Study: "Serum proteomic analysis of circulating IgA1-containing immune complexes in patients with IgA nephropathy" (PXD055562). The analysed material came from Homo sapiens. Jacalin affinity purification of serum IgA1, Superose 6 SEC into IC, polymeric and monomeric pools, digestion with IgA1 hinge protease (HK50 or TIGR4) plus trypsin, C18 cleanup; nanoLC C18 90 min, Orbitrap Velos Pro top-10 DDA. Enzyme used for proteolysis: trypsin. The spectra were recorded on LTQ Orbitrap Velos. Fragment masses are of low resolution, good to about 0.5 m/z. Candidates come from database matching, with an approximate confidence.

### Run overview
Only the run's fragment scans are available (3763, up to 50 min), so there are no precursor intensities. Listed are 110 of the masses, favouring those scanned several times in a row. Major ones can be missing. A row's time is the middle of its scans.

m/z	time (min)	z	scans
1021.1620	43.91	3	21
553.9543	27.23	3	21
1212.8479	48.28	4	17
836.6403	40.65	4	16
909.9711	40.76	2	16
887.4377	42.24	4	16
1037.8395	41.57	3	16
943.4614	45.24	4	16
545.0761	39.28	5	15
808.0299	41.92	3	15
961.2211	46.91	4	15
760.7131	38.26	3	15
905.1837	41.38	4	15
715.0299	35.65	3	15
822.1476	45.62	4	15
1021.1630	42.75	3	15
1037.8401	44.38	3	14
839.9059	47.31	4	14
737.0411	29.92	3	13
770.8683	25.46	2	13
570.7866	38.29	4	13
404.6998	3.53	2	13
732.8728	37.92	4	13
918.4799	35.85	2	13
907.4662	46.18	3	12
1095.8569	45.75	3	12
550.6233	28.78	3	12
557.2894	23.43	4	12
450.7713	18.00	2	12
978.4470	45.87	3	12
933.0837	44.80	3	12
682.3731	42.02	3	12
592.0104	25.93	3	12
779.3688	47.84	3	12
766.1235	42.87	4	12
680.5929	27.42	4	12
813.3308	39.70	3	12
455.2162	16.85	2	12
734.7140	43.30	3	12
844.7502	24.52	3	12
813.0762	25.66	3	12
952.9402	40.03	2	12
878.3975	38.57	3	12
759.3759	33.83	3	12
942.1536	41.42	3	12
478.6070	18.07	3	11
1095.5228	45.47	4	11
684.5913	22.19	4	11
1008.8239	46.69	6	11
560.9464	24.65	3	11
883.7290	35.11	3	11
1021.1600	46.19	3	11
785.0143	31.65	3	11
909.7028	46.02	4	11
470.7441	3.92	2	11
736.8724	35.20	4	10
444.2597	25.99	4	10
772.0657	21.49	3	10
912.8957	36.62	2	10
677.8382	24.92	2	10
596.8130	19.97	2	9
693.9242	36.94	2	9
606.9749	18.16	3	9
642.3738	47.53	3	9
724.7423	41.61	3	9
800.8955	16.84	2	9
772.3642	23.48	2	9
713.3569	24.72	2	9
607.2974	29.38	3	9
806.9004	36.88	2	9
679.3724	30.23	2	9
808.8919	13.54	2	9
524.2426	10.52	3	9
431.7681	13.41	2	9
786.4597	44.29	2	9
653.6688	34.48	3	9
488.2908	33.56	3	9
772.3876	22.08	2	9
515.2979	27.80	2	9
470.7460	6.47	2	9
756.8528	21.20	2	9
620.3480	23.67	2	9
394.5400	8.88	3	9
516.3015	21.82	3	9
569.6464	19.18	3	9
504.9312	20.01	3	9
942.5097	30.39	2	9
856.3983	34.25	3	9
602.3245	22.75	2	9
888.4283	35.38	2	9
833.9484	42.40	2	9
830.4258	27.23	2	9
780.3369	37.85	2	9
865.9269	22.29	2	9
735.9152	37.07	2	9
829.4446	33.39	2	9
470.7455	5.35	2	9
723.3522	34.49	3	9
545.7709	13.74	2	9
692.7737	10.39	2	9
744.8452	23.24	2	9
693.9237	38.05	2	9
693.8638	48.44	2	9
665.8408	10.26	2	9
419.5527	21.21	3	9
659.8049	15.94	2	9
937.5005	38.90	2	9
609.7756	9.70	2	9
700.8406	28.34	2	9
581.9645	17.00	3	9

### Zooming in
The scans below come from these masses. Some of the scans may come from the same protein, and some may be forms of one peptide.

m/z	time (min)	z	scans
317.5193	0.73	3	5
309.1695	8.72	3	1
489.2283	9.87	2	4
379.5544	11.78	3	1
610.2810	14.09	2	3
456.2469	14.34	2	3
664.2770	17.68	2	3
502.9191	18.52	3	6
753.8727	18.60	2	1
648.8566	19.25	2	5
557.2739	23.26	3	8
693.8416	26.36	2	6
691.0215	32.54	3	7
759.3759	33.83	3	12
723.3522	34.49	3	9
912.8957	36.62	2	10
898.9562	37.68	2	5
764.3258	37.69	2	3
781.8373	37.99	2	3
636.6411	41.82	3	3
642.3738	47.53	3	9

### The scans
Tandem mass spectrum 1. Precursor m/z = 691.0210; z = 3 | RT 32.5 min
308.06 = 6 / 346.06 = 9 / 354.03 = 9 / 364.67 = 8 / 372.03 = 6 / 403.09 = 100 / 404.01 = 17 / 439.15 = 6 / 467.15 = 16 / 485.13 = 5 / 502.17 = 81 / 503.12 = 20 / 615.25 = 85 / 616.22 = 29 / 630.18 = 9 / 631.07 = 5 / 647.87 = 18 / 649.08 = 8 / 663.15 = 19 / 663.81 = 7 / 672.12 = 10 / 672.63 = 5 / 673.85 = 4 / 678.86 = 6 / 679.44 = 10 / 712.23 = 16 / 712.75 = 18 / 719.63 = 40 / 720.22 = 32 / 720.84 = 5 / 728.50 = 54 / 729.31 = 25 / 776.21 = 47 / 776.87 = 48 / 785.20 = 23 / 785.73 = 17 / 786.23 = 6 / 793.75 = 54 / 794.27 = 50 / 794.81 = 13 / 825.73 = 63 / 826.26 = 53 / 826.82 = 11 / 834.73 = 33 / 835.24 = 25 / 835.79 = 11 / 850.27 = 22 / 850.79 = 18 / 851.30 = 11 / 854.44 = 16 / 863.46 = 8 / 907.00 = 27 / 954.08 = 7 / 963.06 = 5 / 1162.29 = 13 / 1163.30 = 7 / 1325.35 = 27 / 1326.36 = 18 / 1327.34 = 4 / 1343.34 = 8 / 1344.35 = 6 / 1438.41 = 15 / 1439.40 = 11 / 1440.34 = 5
Plausible peptides:
1. EEIIYECDKGYILVGQAK (0.99)
Marked peaks:
308.06	y6 2+
346.06	y3
354.03	b3-H2O
364.67	y7 2+
372.03	b3
403.09	y4
404.01	y4 iso1
467.15	b4-H2O
502.17	y5
503.12	y5 iso1
615.25	y6
616.22	y6 iso1
630.18	b5-H2O
631.07	b5-H2O iso1
647.87	y12 2+
663.15	b11-H2O 2+
672.12	b11 2+
712.75	y13 2+
719.63	b12-H2O 2+
728.50	y7
729.31	y7 iso1
776.21	b13-H2O 2+
793.75	y14 2+
825.73	b14-H2O 2+
834.73	b14 2+
850.27	y15 2+
854.44	b15-H2O 2+
863.46	b15 2+
907.00	y16 2+
954.08	b17-H2O 2+
1162.29	b10-H2O
1163.30	b10-H2O iso1
1343.34	b11
1344.35	b11 iso1

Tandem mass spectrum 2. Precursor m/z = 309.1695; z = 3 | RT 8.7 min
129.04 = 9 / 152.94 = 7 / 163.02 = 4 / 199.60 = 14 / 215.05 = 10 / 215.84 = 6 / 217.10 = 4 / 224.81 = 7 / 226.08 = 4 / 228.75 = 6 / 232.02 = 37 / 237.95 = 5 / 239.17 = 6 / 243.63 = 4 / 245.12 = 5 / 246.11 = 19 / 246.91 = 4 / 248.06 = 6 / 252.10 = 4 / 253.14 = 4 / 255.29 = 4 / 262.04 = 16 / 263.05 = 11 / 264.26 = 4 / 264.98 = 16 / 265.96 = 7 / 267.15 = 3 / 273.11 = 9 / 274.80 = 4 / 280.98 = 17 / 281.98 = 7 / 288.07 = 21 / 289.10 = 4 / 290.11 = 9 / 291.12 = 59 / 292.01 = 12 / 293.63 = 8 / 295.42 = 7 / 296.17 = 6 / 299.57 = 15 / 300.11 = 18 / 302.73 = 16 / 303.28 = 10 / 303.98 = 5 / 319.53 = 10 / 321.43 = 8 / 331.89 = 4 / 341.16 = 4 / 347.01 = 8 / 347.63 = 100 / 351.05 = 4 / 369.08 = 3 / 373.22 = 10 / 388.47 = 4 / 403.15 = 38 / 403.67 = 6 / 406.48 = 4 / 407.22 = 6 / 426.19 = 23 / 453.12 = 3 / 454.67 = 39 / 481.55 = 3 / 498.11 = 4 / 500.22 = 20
Plausible peptides:
1. CKPPPDIR (0.95)
Marked peaks:
215.05	b2-NH3
232.02	b2
262.04	b5 2+
288.07	y2
299.57	y5 2+
303.28	parent-H2O 3+
319.53	b6 2+
347.63	y6 2+
403.15	y3
426.19	b4
500.22	y4

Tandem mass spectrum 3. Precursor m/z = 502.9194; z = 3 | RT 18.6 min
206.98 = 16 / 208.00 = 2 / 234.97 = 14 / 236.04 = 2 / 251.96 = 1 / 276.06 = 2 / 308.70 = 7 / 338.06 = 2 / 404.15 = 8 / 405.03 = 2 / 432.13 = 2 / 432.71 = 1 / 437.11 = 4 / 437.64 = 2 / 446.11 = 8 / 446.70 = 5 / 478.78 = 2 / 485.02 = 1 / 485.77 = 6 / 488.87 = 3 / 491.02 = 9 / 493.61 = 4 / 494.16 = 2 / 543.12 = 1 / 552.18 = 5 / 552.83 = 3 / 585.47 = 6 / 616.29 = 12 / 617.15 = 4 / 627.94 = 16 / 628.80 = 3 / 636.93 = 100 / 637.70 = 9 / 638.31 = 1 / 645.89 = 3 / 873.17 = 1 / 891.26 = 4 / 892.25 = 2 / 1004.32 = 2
Plausible peptides:
1. SFCTDHTVLVQTR (0.99)
Marked peaks:
206.98	a2
234.97	b2
308.70	y5 2+
404.15	y3
405.03	y3 iso1
437.11	b8-H2O 2+
446.11	b8 2+
493.61	b9-H2O 2+
552.18	b10 2+
585.47	y10 2+
616.29	y5
617.15	y5 iso1
627.94	y11-H2O 2+
636.93	y11 2+
891.26	b8
892.25	b8 iso1

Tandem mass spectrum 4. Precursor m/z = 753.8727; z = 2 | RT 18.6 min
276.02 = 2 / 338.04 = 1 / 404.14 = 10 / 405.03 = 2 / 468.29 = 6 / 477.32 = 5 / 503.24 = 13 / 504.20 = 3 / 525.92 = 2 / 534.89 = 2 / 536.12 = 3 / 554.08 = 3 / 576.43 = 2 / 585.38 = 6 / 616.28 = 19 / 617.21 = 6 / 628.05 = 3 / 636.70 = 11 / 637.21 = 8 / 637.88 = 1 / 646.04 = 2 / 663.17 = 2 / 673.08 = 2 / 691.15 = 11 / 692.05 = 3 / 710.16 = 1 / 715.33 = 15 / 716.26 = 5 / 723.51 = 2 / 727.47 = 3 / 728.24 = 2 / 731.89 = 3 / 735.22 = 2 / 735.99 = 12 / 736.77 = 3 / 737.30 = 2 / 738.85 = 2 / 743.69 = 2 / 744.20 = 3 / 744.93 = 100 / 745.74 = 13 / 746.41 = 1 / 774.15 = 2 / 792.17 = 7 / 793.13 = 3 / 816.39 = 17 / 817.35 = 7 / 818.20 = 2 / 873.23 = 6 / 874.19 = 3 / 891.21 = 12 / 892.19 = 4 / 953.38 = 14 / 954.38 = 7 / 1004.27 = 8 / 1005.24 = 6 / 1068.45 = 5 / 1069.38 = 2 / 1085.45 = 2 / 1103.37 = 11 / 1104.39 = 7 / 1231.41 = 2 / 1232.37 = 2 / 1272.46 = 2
The same neutral mass as scan 3, in a different charge state and at about the same time. The peaks in common include scan 3's b8, y3, y5, y10 2+ and y11 2+.
Plausible peptides:
1. SFCTDHTVLVQTR (0.99)
Marked peaks:
276.02	y2
338.04	b3
404.14	y3
405.03	y3 iso1
477.32	y8 2+
503.24	y4
504.20	y4 iso1
534.89	y9 2+
536.12	b5-H2O
554.08	b5
585.38	y10 2+
616.28	y5
617.21	y5 iso1
636.70	y11 2+
663.17	a6
691.15	b6
692.05	b6 iso1
715.33	y6
716.26	y6 iso1
744.93	parent-H2O 2+
774.15	b7-H2O
792.17	b7
793.13	b7 iso1
816.39	y7
817.35	y7 iso1
873.23	b8-H2O
874.19	b8-H2O iso1
891.21	b8
892.19	b8 iso1
953.38	y8
954.38	y8 iso1
1004.27	b9
1005.24	b9 iso1
1068.45	y9
1069.38	y9 iso1
1103.37	b10
1104.39	b10 iso1
1231.41	b11
1232.37	b11 iso1

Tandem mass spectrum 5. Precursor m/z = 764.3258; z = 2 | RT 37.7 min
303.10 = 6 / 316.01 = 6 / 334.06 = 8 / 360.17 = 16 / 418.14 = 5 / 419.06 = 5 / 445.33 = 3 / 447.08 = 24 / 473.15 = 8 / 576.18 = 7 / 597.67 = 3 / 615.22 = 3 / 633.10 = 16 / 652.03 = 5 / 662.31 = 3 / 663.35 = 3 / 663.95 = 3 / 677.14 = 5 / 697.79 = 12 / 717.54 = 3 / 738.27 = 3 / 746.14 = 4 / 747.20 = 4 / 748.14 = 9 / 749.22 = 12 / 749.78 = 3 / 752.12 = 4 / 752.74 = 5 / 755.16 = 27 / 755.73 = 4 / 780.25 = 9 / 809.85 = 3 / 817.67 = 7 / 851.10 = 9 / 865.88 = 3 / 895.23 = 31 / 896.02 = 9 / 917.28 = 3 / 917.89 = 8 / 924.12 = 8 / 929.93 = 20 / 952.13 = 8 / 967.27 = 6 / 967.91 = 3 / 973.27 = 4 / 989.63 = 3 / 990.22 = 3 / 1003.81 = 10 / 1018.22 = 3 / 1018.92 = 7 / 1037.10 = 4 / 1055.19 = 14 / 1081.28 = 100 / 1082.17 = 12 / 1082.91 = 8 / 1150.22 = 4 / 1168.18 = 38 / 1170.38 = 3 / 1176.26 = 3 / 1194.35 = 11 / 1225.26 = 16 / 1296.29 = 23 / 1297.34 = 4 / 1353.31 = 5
Plausible peptides:
1. DSMIWDCTCIGAGR (0.99)
Marked peaks:
303.10	y3
316.01	b3-H2O
334.06	b3
360.17	y4
419.06	a4
447.08	b4
473.15	y5
576.18	y6
597.67	y11 2+
615.22	b5-H2O
633.10	b5
677.14	y7
697.79	y13-H2O 2+
748.14	b6
755.16	parent-H2O 2+
780.25	y8
851.10	b7
895.23	y9
952.13	b8
1037.10	b9-H2O
1055.19	b9
1081.28	y10
1082.17	y10 iso1
1150.22	b10-H2O
1168.18	b10
1194.35	y11
1225.26	b11
1296.29	b12
1297.34	b12 iso1
1353.31	b13

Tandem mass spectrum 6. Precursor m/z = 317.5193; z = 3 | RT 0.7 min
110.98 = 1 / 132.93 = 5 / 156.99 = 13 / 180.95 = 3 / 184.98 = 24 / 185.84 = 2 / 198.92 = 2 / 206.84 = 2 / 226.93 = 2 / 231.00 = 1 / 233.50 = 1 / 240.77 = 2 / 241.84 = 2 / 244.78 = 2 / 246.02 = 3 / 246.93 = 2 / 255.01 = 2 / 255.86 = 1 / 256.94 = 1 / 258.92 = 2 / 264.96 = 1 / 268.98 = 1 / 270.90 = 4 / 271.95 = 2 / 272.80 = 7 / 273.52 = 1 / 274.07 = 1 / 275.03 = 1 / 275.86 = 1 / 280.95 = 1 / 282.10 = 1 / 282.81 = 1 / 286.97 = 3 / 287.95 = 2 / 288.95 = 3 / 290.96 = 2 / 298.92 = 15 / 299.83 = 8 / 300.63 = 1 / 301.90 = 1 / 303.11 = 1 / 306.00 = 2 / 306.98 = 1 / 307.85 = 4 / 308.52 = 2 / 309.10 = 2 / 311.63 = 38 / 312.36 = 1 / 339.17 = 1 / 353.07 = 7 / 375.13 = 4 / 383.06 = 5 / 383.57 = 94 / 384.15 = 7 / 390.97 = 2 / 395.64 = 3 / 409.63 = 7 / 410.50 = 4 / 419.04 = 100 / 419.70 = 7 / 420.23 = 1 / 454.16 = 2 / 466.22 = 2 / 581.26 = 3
Plausible peptides:
1. LAGKPTHIN (0.99)
Marked peaks:
132.93	y1
156.99	a2
184.98	b2
246.02	y2
311.63	parent-H2O 3+
383.06	y3
383.57	y7 2+
409.63	b8 2+
419.04	y8 2+
581.26	y5

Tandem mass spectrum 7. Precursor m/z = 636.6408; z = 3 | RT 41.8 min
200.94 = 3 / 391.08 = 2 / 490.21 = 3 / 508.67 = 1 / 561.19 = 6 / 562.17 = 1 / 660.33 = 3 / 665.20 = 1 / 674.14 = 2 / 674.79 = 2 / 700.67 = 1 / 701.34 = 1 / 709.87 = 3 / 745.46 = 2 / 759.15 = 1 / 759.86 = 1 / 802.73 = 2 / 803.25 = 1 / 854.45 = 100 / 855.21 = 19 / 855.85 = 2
Plausible peptides:
1. TVCDDGWDIKDVAVLCR (0.99)
Marked peaks:
200.94	b2
490.21	y4
561.19	y5
562.17	y5 iso1
660.33	y6
674.79	b12 2+
709.87	b13 2+
854.45	y15 2+

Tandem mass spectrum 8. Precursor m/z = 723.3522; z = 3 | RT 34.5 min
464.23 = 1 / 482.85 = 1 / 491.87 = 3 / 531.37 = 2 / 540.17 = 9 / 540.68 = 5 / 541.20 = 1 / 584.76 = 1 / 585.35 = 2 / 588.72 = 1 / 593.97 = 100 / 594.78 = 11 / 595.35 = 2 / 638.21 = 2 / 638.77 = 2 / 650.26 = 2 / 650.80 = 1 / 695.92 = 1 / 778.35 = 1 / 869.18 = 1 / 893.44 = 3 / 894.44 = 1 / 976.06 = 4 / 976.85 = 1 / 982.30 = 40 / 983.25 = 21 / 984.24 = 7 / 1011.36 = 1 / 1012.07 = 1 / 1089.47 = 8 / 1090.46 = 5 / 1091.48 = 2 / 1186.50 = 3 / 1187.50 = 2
Plausible peptides:
1. SDAEHCPELPPVDNSIFVAK (0.99)
Marked peaks:
491.87	b9 2+
540.68	b10 2+
593.97	y11 2+
638.77	b12 2+
893.44	y8
894.44	y8 iso1
976.06	b18 2+
982.30	b9
983.25	b9 iso1
1089.47	y10
1090.46	y10 iso1
1186.50	y11
1187.50	y11 iso1

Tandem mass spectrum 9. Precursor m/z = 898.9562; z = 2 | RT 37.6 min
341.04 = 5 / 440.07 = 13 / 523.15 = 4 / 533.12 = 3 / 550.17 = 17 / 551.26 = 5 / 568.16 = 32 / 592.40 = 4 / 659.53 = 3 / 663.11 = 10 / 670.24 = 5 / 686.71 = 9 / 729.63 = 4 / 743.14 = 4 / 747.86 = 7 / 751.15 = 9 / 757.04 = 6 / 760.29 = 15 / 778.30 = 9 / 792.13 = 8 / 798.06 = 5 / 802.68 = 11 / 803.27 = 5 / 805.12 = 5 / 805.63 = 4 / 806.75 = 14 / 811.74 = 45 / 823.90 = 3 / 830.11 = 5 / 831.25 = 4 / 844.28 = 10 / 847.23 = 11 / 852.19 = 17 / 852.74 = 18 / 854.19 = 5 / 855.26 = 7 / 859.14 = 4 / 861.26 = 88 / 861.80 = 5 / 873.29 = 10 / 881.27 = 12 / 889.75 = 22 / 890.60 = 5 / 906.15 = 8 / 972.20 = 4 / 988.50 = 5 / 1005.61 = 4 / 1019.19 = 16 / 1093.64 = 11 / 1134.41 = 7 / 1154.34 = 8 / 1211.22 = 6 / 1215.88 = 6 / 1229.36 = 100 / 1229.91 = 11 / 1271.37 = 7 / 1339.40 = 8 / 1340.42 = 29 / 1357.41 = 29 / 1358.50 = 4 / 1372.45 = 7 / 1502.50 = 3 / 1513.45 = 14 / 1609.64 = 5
Plausible peptides: no peptide assigned

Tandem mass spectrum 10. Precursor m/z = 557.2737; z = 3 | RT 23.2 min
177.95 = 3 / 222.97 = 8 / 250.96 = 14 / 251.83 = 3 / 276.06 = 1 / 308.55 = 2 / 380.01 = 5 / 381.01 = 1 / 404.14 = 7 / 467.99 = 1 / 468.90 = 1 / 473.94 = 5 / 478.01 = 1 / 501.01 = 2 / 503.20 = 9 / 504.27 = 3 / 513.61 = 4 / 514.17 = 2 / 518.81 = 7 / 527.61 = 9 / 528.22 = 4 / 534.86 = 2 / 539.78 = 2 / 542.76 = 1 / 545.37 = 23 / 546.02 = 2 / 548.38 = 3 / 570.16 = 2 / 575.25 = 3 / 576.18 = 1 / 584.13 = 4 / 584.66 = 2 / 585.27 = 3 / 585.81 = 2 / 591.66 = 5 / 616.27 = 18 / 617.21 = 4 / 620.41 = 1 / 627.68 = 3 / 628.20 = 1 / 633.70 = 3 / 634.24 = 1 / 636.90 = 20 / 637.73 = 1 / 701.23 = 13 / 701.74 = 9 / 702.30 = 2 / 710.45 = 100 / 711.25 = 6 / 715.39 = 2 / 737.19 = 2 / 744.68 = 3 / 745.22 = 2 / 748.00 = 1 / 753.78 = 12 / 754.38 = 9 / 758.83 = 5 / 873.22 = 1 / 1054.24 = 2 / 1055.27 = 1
Compared with scan 3, the neutral mass is about 163.06 Da heavier. The peaks in common include that scan's y3, y5, y5 2+ and y11 2+. Moved by the same mass, divided by the ion's charge: scan 3's b8 to 1054.24 (b9 here), b8 2+ to 527.61 (b9 2+ here), b10 2+ to 633.70 (b11 2+ here).
Plausible peptides:
1. YSFCTDHTVLVQTR (0.99)
Marked peaks:
222.97	a2
250.96	b2
308.55	y5 2+
380.01	b3-H2O
381.01	b3-H2O iso1
404.14	y3
473.94	y12 3+
503.20	y4
504.27	y4 iso1
518.81	b9-H2O 2+
527.61	b9 2+
575.25	b10-H2O 2+
616.27	y5
617.21	y5 iso1
633.70	b11 2+
636.90	y11 2+
701.23	y12-H2O 2+
710.45	y12 2+
753.78	y13 2+
1054.24	b9
1055.27	b9 iso1

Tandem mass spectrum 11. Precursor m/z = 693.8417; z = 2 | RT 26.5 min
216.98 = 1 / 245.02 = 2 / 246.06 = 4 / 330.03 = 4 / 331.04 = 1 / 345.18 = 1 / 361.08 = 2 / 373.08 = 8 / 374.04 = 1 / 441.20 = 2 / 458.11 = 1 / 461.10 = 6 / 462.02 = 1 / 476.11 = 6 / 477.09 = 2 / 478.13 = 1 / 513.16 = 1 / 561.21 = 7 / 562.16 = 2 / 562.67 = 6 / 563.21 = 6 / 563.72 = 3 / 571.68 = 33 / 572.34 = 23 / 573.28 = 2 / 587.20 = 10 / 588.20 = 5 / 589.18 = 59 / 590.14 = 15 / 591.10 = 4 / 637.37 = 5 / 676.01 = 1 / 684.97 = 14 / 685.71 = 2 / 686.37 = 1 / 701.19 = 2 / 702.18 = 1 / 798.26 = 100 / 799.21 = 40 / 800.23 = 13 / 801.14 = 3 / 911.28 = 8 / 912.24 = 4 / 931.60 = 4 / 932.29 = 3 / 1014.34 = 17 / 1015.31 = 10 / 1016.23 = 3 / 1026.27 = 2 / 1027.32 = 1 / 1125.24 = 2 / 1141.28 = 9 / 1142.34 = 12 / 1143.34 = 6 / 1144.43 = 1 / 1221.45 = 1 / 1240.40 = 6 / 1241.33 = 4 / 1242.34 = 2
Plausible peptides:
1. LMQCLPNPEDVK (0.99)
Marked peaks:
216.98	a2
245.02	b2
246.06	y2
361.08	y3
373.08	b3
374.04	b3 iso1
476.11	b4
477.09	b4 iso1
561.21	a5
562.67	y10-H2O 2+
571.68	y10 2+
587.20	y5
588.20	y5 iso1
589.18	b5
590.14	b5 iso1
637.37	y11 2+
684.97	parent-H2O 2+
701.19	y6
702.18	y6 iso1
798.26	y7
799.21	y7 iso1
911.28	y8
912.24	y8 iso1
1014.34	y9
1015.31	y9 iso1
1026.27	b9
1027.32	b9 iso1
1141.28	b10
1142.34	y10
1143.34	y10 iso1
1240.40	b11
1241.33	b11 iso1

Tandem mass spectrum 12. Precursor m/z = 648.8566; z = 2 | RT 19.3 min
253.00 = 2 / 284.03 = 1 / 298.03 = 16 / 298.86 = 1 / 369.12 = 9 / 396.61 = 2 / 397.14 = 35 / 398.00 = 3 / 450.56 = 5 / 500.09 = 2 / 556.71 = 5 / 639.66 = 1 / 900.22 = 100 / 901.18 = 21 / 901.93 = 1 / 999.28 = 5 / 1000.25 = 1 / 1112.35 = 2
Plausible peptides:
1. ALLVPPETEEAK (0.85)
2. something unlisted (0.15)
Marked peaks:
298.03	b3
369.12	a4
397.14	b4
398.00	b4 iso1
450.56	y8 2+
556.71	y10 2+
900.22	y8
901.18	y8 iso1
999.28	y9
1000.25	y9 iso1

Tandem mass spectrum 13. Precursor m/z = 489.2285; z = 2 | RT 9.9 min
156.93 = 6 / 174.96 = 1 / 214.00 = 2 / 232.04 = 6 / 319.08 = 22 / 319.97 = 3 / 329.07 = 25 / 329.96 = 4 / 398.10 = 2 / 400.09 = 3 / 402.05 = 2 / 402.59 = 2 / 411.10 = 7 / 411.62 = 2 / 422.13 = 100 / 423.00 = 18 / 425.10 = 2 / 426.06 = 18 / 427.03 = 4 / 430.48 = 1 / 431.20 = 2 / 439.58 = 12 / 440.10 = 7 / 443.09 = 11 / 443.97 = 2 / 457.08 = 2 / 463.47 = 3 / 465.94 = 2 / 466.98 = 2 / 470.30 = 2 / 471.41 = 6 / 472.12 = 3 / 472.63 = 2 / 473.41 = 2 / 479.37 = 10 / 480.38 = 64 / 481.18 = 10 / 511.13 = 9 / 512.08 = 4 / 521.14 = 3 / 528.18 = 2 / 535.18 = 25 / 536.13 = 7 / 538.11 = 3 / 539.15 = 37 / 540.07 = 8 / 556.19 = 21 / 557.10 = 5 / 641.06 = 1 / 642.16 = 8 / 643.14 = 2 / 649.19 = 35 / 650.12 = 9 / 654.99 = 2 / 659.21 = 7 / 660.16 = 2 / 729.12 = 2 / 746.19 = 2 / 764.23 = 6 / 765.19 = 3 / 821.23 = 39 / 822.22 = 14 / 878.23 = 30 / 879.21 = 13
Plausible peptides:
1. VGGDNLCSGR (0.99)
Marked peaks:
232.04	y2
319.08	y3
329.07	b4
411.10	y8 2+
422.13	y4
423.00	y4 iso1
425.10	b5-H2O
426.06	b5-NH3
427.03	b5-NH3 iso1
439.58	y9 2+
443.09	b5
443.97	b5 iso1
480.38	parent-H2O 2+
535.18	y5
536.13	y5 iso1
538.11	b6-H2O
539.15	b6-NH3
540.07	b6-NH3 iso1
556.19	b6
557.10	b6 iso1
642.16	b7-NH3
643.14	b7-NH3 iso1
649.19	y6
650.12	y6 iso1
659.21	b7
660.16	b7 iso1
746.19	b8
764.23	y7
765.19	y7 iso1
821.23	y8
822.22	y8 iso1
878.23	y9
879.21	y9 iso1

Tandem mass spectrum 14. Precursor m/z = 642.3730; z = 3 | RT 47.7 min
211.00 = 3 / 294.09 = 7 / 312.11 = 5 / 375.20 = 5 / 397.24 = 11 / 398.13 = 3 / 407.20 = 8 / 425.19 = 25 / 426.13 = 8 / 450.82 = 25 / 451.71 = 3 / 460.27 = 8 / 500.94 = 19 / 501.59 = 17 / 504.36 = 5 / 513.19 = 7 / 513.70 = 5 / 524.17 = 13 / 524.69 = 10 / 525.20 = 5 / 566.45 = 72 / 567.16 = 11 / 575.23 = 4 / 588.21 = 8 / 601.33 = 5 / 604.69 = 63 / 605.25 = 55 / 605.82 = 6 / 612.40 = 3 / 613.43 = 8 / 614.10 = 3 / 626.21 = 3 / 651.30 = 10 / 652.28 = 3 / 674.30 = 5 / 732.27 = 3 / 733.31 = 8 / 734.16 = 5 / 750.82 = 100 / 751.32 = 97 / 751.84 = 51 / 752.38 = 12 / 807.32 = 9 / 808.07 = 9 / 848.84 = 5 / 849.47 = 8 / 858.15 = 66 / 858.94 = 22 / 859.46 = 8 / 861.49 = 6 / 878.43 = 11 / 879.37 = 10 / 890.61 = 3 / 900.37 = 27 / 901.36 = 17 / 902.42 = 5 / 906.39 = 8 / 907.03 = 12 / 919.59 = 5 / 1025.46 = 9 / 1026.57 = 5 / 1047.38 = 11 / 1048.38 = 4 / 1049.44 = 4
Plausible peptides:
1. LPTLPEVKFPEVDVLTK (0.99)
Marked peaks:
211.00	b2
294.09	b3-H2O
312.11	b3
407.20	b4-H2O
425.19	b4
426.13	b4 iso1
450.82	y8 2+
460.27	y4
500.94	y13 3+
513.19	b9 2+
524.17	y9 2+
575.23	y5
588.21	y10 2+
604.69	y16 3+
626.21	b11 2+
651.30	b6
652.28	b6 iso1
674.30	y6
732.27	b7-H2O
733.31	b13 2+
750.82	y13 2+
807.32	y14 2+
858.15	y15 2+
878.43	b8
900.37	y8
901.36	y8 iso1
906.39	y16 2+
1025.46	b9
1026.57	b9 iso1
1047.38	y9
1048.38	y9 iso1

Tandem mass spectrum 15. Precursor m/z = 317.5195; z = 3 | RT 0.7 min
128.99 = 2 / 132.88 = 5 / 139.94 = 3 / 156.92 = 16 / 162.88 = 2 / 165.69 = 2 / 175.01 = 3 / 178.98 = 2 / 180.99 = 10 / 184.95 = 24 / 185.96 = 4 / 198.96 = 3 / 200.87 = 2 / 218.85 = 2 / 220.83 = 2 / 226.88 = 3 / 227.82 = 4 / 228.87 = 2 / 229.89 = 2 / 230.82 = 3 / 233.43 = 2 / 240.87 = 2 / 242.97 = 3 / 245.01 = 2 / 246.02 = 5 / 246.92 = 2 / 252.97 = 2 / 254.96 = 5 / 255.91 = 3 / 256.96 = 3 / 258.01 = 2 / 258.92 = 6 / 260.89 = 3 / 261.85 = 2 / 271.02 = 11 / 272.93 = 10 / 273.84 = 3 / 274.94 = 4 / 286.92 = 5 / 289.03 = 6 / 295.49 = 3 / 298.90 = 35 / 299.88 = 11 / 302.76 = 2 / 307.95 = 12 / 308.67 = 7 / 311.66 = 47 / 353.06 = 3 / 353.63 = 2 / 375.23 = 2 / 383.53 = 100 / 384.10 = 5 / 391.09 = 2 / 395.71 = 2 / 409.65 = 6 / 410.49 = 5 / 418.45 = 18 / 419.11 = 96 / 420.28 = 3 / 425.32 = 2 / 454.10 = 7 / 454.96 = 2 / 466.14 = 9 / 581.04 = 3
Same precursor as scan 6 and at about the same time. Recurring here: that scan's b2, y1, y2, y7 2+ and y8 2+.
Plausible peptides:
1. LAGKPTHIN (0.95)
Marked peaks:
132.88	y1
156.92	a2
184.95	b2
246.02	y2
311.66	parent-H2O 3+
383.53	y7 2+
419.11	y8 2+
466.14	y4-H2O

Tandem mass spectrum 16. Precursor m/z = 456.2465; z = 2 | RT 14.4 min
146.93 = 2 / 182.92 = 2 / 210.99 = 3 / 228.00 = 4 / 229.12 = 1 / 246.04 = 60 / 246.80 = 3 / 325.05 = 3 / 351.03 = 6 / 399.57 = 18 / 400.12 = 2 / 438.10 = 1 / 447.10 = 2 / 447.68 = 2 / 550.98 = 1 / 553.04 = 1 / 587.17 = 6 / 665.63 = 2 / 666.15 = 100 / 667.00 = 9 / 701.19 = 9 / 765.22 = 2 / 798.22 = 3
Relative to scan 11, the neutral mass is about 475.19 Da lighter. Recurring here: scan 11's y2, y5, y6 and y7. Moved by the same mass, divided by the ion's charge: scan 11's b10 to 666.15 (b6 here), b11 to 765.22 (b7 here), y11 2+ to 399.57 (y7 2+ here).
Plausible peptides:
1. LPNPEDVK (0.99)
Marked peaks:
146.93	y1
182.92	a2
210.99	b2
228.00	y2-H2O
246.04	y2
325.05	b3
351.03	y6 2+
399.57	y7 2+
447.10	parent-H2O 2+
587.17	y5
666.15	b6
667.00	b6 iso1
701.19	y6
765.22	b7
798.22	y7

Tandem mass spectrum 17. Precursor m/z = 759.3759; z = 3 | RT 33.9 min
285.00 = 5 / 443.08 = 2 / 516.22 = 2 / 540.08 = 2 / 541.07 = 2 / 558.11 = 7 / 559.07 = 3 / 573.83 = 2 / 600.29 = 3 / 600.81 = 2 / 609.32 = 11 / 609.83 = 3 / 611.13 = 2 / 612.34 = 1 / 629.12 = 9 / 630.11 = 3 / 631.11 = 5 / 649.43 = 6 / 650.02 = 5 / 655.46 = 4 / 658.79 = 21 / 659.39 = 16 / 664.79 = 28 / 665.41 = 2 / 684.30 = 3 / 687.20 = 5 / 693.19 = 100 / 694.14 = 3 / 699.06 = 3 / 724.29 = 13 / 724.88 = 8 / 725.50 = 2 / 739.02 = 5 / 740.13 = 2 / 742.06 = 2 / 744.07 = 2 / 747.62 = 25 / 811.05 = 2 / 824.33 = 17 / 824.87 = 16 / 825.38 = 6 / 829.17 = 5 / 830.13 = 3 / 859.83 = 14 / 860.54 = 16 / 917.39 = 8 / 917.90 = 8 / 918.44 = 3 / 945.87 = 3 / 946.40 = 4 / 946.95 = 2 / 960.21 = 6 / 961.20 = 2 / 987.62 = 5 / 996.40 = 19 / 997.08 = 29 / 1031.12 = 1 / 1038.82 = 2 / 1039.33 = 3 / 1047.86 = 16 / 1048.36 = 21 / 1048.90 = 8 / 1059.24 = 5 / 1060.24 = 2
Plausible peptides:
1. LAGKPTHINVSVVMAEADGTCY (0.90)
Marked peaks:
285.00	y2
443.08	y4
540.08	y5-H2O
558.11	y5
559.07	y5 iso1
609.32	b12 2+
629.12	y6
630.11	y6 iso1
658.79	b13 2+
664.79	b20 3+
693.19	b21-H2O 3+
724.29	b14 2+
824.33	b16 2+
829.17	y8
830.13	y8 iso1
859.83	b17 2+
917.39	b18 2+
960.21	y9
961.20	y9 iso1
996.40	b20 2+
1048.36	b21 2+
1059.24	y10
1060.24	y10 iso1

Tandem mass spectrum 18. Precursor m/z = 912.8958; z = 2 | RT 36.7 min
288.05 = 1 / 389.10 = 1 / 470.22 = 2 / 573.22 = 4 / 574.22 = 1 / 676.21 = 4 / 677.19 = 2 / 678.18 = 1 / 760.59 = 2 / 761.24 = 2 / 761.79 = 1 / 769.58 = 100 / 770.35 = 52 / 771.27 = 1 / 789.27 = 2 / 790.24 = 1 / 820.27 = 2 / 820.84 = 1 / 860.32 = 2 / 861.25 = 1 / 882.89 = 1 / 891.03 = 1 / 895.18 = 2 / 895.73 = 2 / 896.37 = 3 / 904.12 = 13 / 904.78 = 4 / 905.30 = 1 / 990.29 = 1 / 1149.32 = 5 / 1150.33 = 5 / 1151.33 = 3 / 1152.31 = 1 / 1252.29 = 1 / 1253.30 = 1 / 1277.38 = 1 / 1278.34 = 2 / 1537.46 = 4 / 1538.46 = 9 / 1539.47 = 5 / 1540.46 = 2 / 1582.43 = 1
Plausible peptides:
1. WTPYQGCEALCCPEPK (0.99)
Marked peaks:
470.22	y4
573.22	y5
574.22	y5 iso1
769.58	y14 2+
789.27	y7
790.24	y7 iso1
904.12	parent-H2O 2+
904.78	parent-NH3 2+
1537.46	y14

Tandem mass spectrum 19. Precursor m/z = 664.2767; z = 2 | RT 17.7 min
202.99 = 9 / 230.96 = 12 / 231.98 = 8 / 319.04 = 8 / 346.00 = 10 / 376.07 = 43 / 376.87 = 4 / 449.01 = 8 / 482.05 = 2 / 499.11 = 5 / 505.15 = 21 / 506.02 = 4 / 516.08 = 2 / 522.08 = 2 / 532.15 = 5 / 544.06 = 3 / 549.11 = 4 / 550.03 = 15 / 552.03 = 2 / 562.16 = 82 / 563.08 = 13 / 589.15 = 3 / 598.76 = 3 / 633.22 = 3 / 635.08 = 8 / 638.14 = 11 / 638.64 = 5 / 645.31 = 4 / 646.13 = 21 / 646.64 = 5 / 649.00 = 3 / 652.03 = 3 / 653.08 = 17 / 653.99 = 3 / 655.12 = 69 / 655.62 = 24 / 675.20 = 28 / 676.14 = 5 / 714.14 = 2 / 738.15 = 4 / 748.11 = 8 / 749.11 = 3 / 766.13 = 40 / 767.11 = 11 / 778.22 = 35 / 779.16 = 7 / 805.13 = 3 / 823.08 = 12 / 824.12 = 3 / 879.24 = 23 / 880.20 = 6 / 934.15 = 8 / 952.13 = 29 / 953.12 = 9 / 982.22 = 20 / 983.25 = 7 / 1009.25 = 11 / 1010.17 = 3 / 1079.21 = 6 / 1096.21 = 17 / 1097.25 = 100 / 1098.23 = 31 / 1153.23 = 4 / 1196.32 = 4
Plausible peptides:
1. MVDCTCLGEGSGR (0.99)
Marked peaks:
202.99	a2
230.96	b2
231.98	y2
319.04	y3
346.00	b3
376.07	y4
376.87	y4 iso1
449.01	b4
505.15	y5
506.02	y5 iso1
522.08	a5
532.15	b5-H2O
544.06	y6-H2O
549.11	y11 2+
550.03	b5
562.16	y6
563.08	y6 iso1
598.76	y12 2+
635.08	b6-H2O
653.08	b6
653.99	b6 iso1
655.12	parent-H2O 2+
675.20	y7
676.14	y7 iso1
738.15	a7
748.11	b7-H2O
749.11	b7-H2O iso1
766.13	b7
767.11	b7 iso1
778.22	y8
779.16	y8 iso1
805.13	b8-H2O
823.08	b8
824.12	b8 iso1
879.24	y9
880.20	y9 iso1
934.15	b9-H2O
952.13	b9
953.12	b9 iso1
982.22	y10
983.25	y10 iso1
1009.25	b10
1010.17	b10 iso1
1096.21	b11
1097.25	y11
1098.23	y11 iso1
1153.23	b12
1196.32	y12

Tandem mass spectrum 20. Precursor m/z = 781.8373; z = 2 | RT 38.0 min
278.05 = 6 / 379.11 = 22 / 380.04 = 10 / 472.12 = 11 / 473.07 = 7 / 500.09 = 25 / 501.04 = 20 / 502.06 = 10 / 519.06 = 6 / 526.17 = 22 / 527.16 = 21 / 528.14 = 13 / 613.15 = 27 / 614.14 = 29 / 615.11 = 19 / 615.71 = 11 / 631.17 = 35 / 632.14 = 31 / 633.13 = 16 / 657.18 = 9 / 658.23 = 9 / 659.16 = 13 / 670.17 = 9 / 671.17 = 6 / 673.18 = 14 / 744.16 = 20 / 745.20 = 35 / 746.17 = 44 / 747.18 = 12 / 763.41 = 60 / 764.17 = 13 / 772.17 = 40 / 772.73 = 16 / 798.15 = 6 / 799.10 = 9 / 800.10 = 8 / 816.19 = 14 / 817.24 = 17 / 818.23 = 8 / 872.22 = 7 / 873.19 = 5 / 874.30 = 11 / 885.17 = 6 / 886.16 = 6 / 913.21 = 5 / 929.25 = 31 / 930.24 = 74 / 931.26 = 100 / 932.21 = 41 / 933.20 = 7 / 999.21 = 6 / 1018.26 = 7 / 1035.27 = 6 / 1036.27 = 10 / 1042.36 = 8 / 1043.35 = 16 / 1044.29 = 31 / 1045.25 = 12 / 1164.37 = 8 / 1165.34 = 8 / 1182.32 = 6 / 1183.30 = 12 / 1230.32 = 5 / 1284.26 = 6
Plausible peptides:
1. ESDWLGESMFTCR picked at isotope +2 (0.90)
Marked peaks:
278.05	y2
379.11	y3
500.09	b4-H2O
526.17	y4
613.15	b5-H2O
614.14	b5-NH3
615.71	y10 2+
631.17	b5
657.18	y5
670.17	b6-H2O
673.18	y11 2+
744.16	y6
772.17	parent-H2O 2+
817.24	b7
818.23	b7 iso1
913.21	y8-NH3
930.24	y8
1018.26	b9-NH3
1035.27	b9
1043.35	y9
1164.37	b10-H2O
1182.32	b10

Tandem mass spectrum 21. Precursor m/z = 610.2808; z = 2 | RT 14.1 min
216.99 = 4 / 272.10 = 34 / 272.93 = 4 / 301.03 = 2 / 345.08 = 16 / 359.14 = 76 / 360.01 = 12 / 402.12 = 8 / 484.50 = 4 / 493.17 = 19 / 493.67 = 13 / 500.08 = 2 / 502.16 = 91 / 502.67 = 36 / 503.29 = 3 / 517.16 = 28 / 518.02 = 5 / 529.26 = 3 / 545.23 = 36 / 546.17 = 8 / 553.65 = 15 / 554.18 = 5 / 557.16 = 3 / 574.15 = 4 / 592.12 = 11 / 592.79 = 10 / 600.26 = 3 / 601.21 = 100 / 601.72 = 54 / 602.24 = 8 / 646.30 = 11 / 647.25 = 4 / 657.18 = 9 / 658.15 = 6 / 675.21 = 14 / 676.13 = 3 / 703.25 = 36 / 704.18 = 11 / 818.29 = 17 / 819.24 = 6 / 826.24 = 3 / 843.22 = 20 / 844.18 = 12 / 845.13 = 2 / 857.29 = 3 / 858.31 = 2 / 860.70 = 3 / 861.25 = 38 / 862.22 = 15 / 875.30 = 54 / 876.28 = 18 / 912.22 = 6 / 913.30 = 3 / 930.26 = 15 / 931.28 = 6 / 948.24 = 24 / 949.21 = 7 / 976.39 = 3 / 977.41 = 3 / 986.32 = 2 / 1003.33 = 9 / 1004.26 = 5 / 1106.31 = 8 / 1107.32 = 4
Plausible peptides:
1. ICQGDGTWSPR (0.99)
Marked peaks:
216.99	b2
272.10	y2
345.08	b3
359.14	y3
360.01	y3 iso1
402.12	b4
493.17	y9-H2O 2+
500.08	b5-NH3
502.16	y9 2+
517.16	b5
518.02	b5 iso1
545.23	y4
553.65	y10 2+
557.16	b6-NH3
574.15	b6
601.21	parent-H2O 2+
646.30	y5
657.18	b7-H2O
675.21	b7
676.13	b7 iso1
703.25	y6
704.18	y6 iso1
818.29	y7
819.24	y7 iso1
843.22	b8-H2O
844.18	b8-H2O iso1
857.29	y8-H2O
861.25	b8
862.22	b8 iso1
875.30	y8
876.28	y8 iso1
930.26	b9-H2O
948.24	b9
949.21	b9 iso1
986.32	y9-NH3
1003.33	y9
1004.26	y9 iso1
1106.31	y10
1107.32	y10 iso1

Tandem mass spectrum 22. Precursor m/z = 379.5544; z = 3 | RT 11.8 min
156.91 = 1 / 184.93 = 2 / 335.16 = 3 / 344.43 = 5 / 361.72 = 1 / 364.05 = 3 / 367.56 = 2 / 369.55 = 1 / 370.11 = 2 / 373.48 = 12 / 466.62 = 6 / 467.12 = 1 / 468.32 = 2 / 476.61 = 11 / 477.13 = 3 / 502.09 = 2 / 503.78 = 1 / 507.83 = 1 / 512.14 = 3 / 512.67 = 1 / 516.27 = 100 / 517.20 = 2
Against scan 15, the neutral mass is about 186.10 Da heavier. Shared peaks include that scan's b2. Shifted by that mass, divided by the ion's charge: that scan's y7 2+ to 476.61 (y9 2+ here), y8 2+ to 512.14 (y10 2+ here).
Plausible peptides:
1. LAGKPTHINVS (0.99)
Marked peaks:
184.93	b2
373.48	parent-H2O 3+
466.62	b9 2+
476.61	y9 2+
512.14	y10 2+
516.27	b10 2+

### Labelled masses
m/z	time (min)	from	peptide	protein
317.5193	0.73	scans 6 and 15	LAGKPTHIN	Immunoglobulin alpha-2 heavy chain (P0DOX2)
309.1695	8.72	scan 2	CKPPPDIR	C4BPA
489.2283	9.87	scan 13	VGGDNLCSGR	CD5L
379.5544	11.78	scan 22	LAGKPTHINVS	Immunoglobulin alpha-2 heavy chain (P0DOX2)
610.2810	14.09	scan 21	ICQGDGTWSPR	C4BPA
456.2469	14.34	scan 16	LPNPEDVK	C4BPA
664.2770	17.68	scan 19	MVDCTCLGEGSGR	FN1
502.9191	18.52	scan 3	SFCTDHTVLVQTR	FN1
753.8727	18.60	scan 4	SFCTDHTVLVQTR	FN1
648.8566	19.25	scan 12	ALLVPPETEEAK	APOB
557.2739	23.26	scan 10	YSFCTDHTVLVQTR	FN1
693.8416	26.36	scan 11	LMQCLPNPEDVK	C4BPA
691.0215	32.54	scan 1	EEIIYECDKGYILVGQAK	C4BPA
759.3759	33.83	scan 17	LAGKPTHINVSVVMAEADGTCY	Immunoglobulin alpha-2 heavy chain (P0DOX2)
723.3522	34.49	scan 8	SDAEHCPELPPVDNSIFVAK	C4BPB
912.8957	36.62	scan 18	WTPYQGCEALCCPEPK	C4BPA
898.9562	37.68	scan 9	no label	-
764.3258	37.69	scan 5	DSMIWDCTCIGAGR	FN1
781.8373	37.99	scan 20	ESDWLGESMFTCR picked at isotope +2	Immunoglobulin mu heavy chain (P0DOX6)
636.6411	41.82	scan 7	TVCDDGWDIKDVAVLCR	CD5L
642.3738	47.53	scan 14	LPTLPEVKFPEVDVLTK	APOB

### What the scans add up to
- Scans 1, 2, 11, 16, 18 and 21: 6 peptides of C4b-binding protein alpha chain (C4BPA, P04003). These scans cover residues 175-182, 354-369, 408-418, 448-465 and 555-566 of its 597 residues.
- Scans 3, 4, 5, 10 and 19: 4 peptides of Fibronectin (FN1, P02751). These scans cover residues 117-130, 210-222 and 398-411 of its 2477 residues.
- Scans 6, 15, 17 and 22: 3 peptides of Immunoglobulin alpha-2 heavy chain (P0DOX2). These scans cover residues 434-455 of its 455 residues.
- Scans 7 and 13: 2 peptides of CD5 antigen-like (CD5L, O43866). These scans cover residues 47-63 and 247-256 of its 347 residues.
- Scans 12 and 14: 2 peptides of Apolipoprotein B-100 (APOB, P04114). These scans cover residues 163-174 and 3783-3799 of its 4563 residues.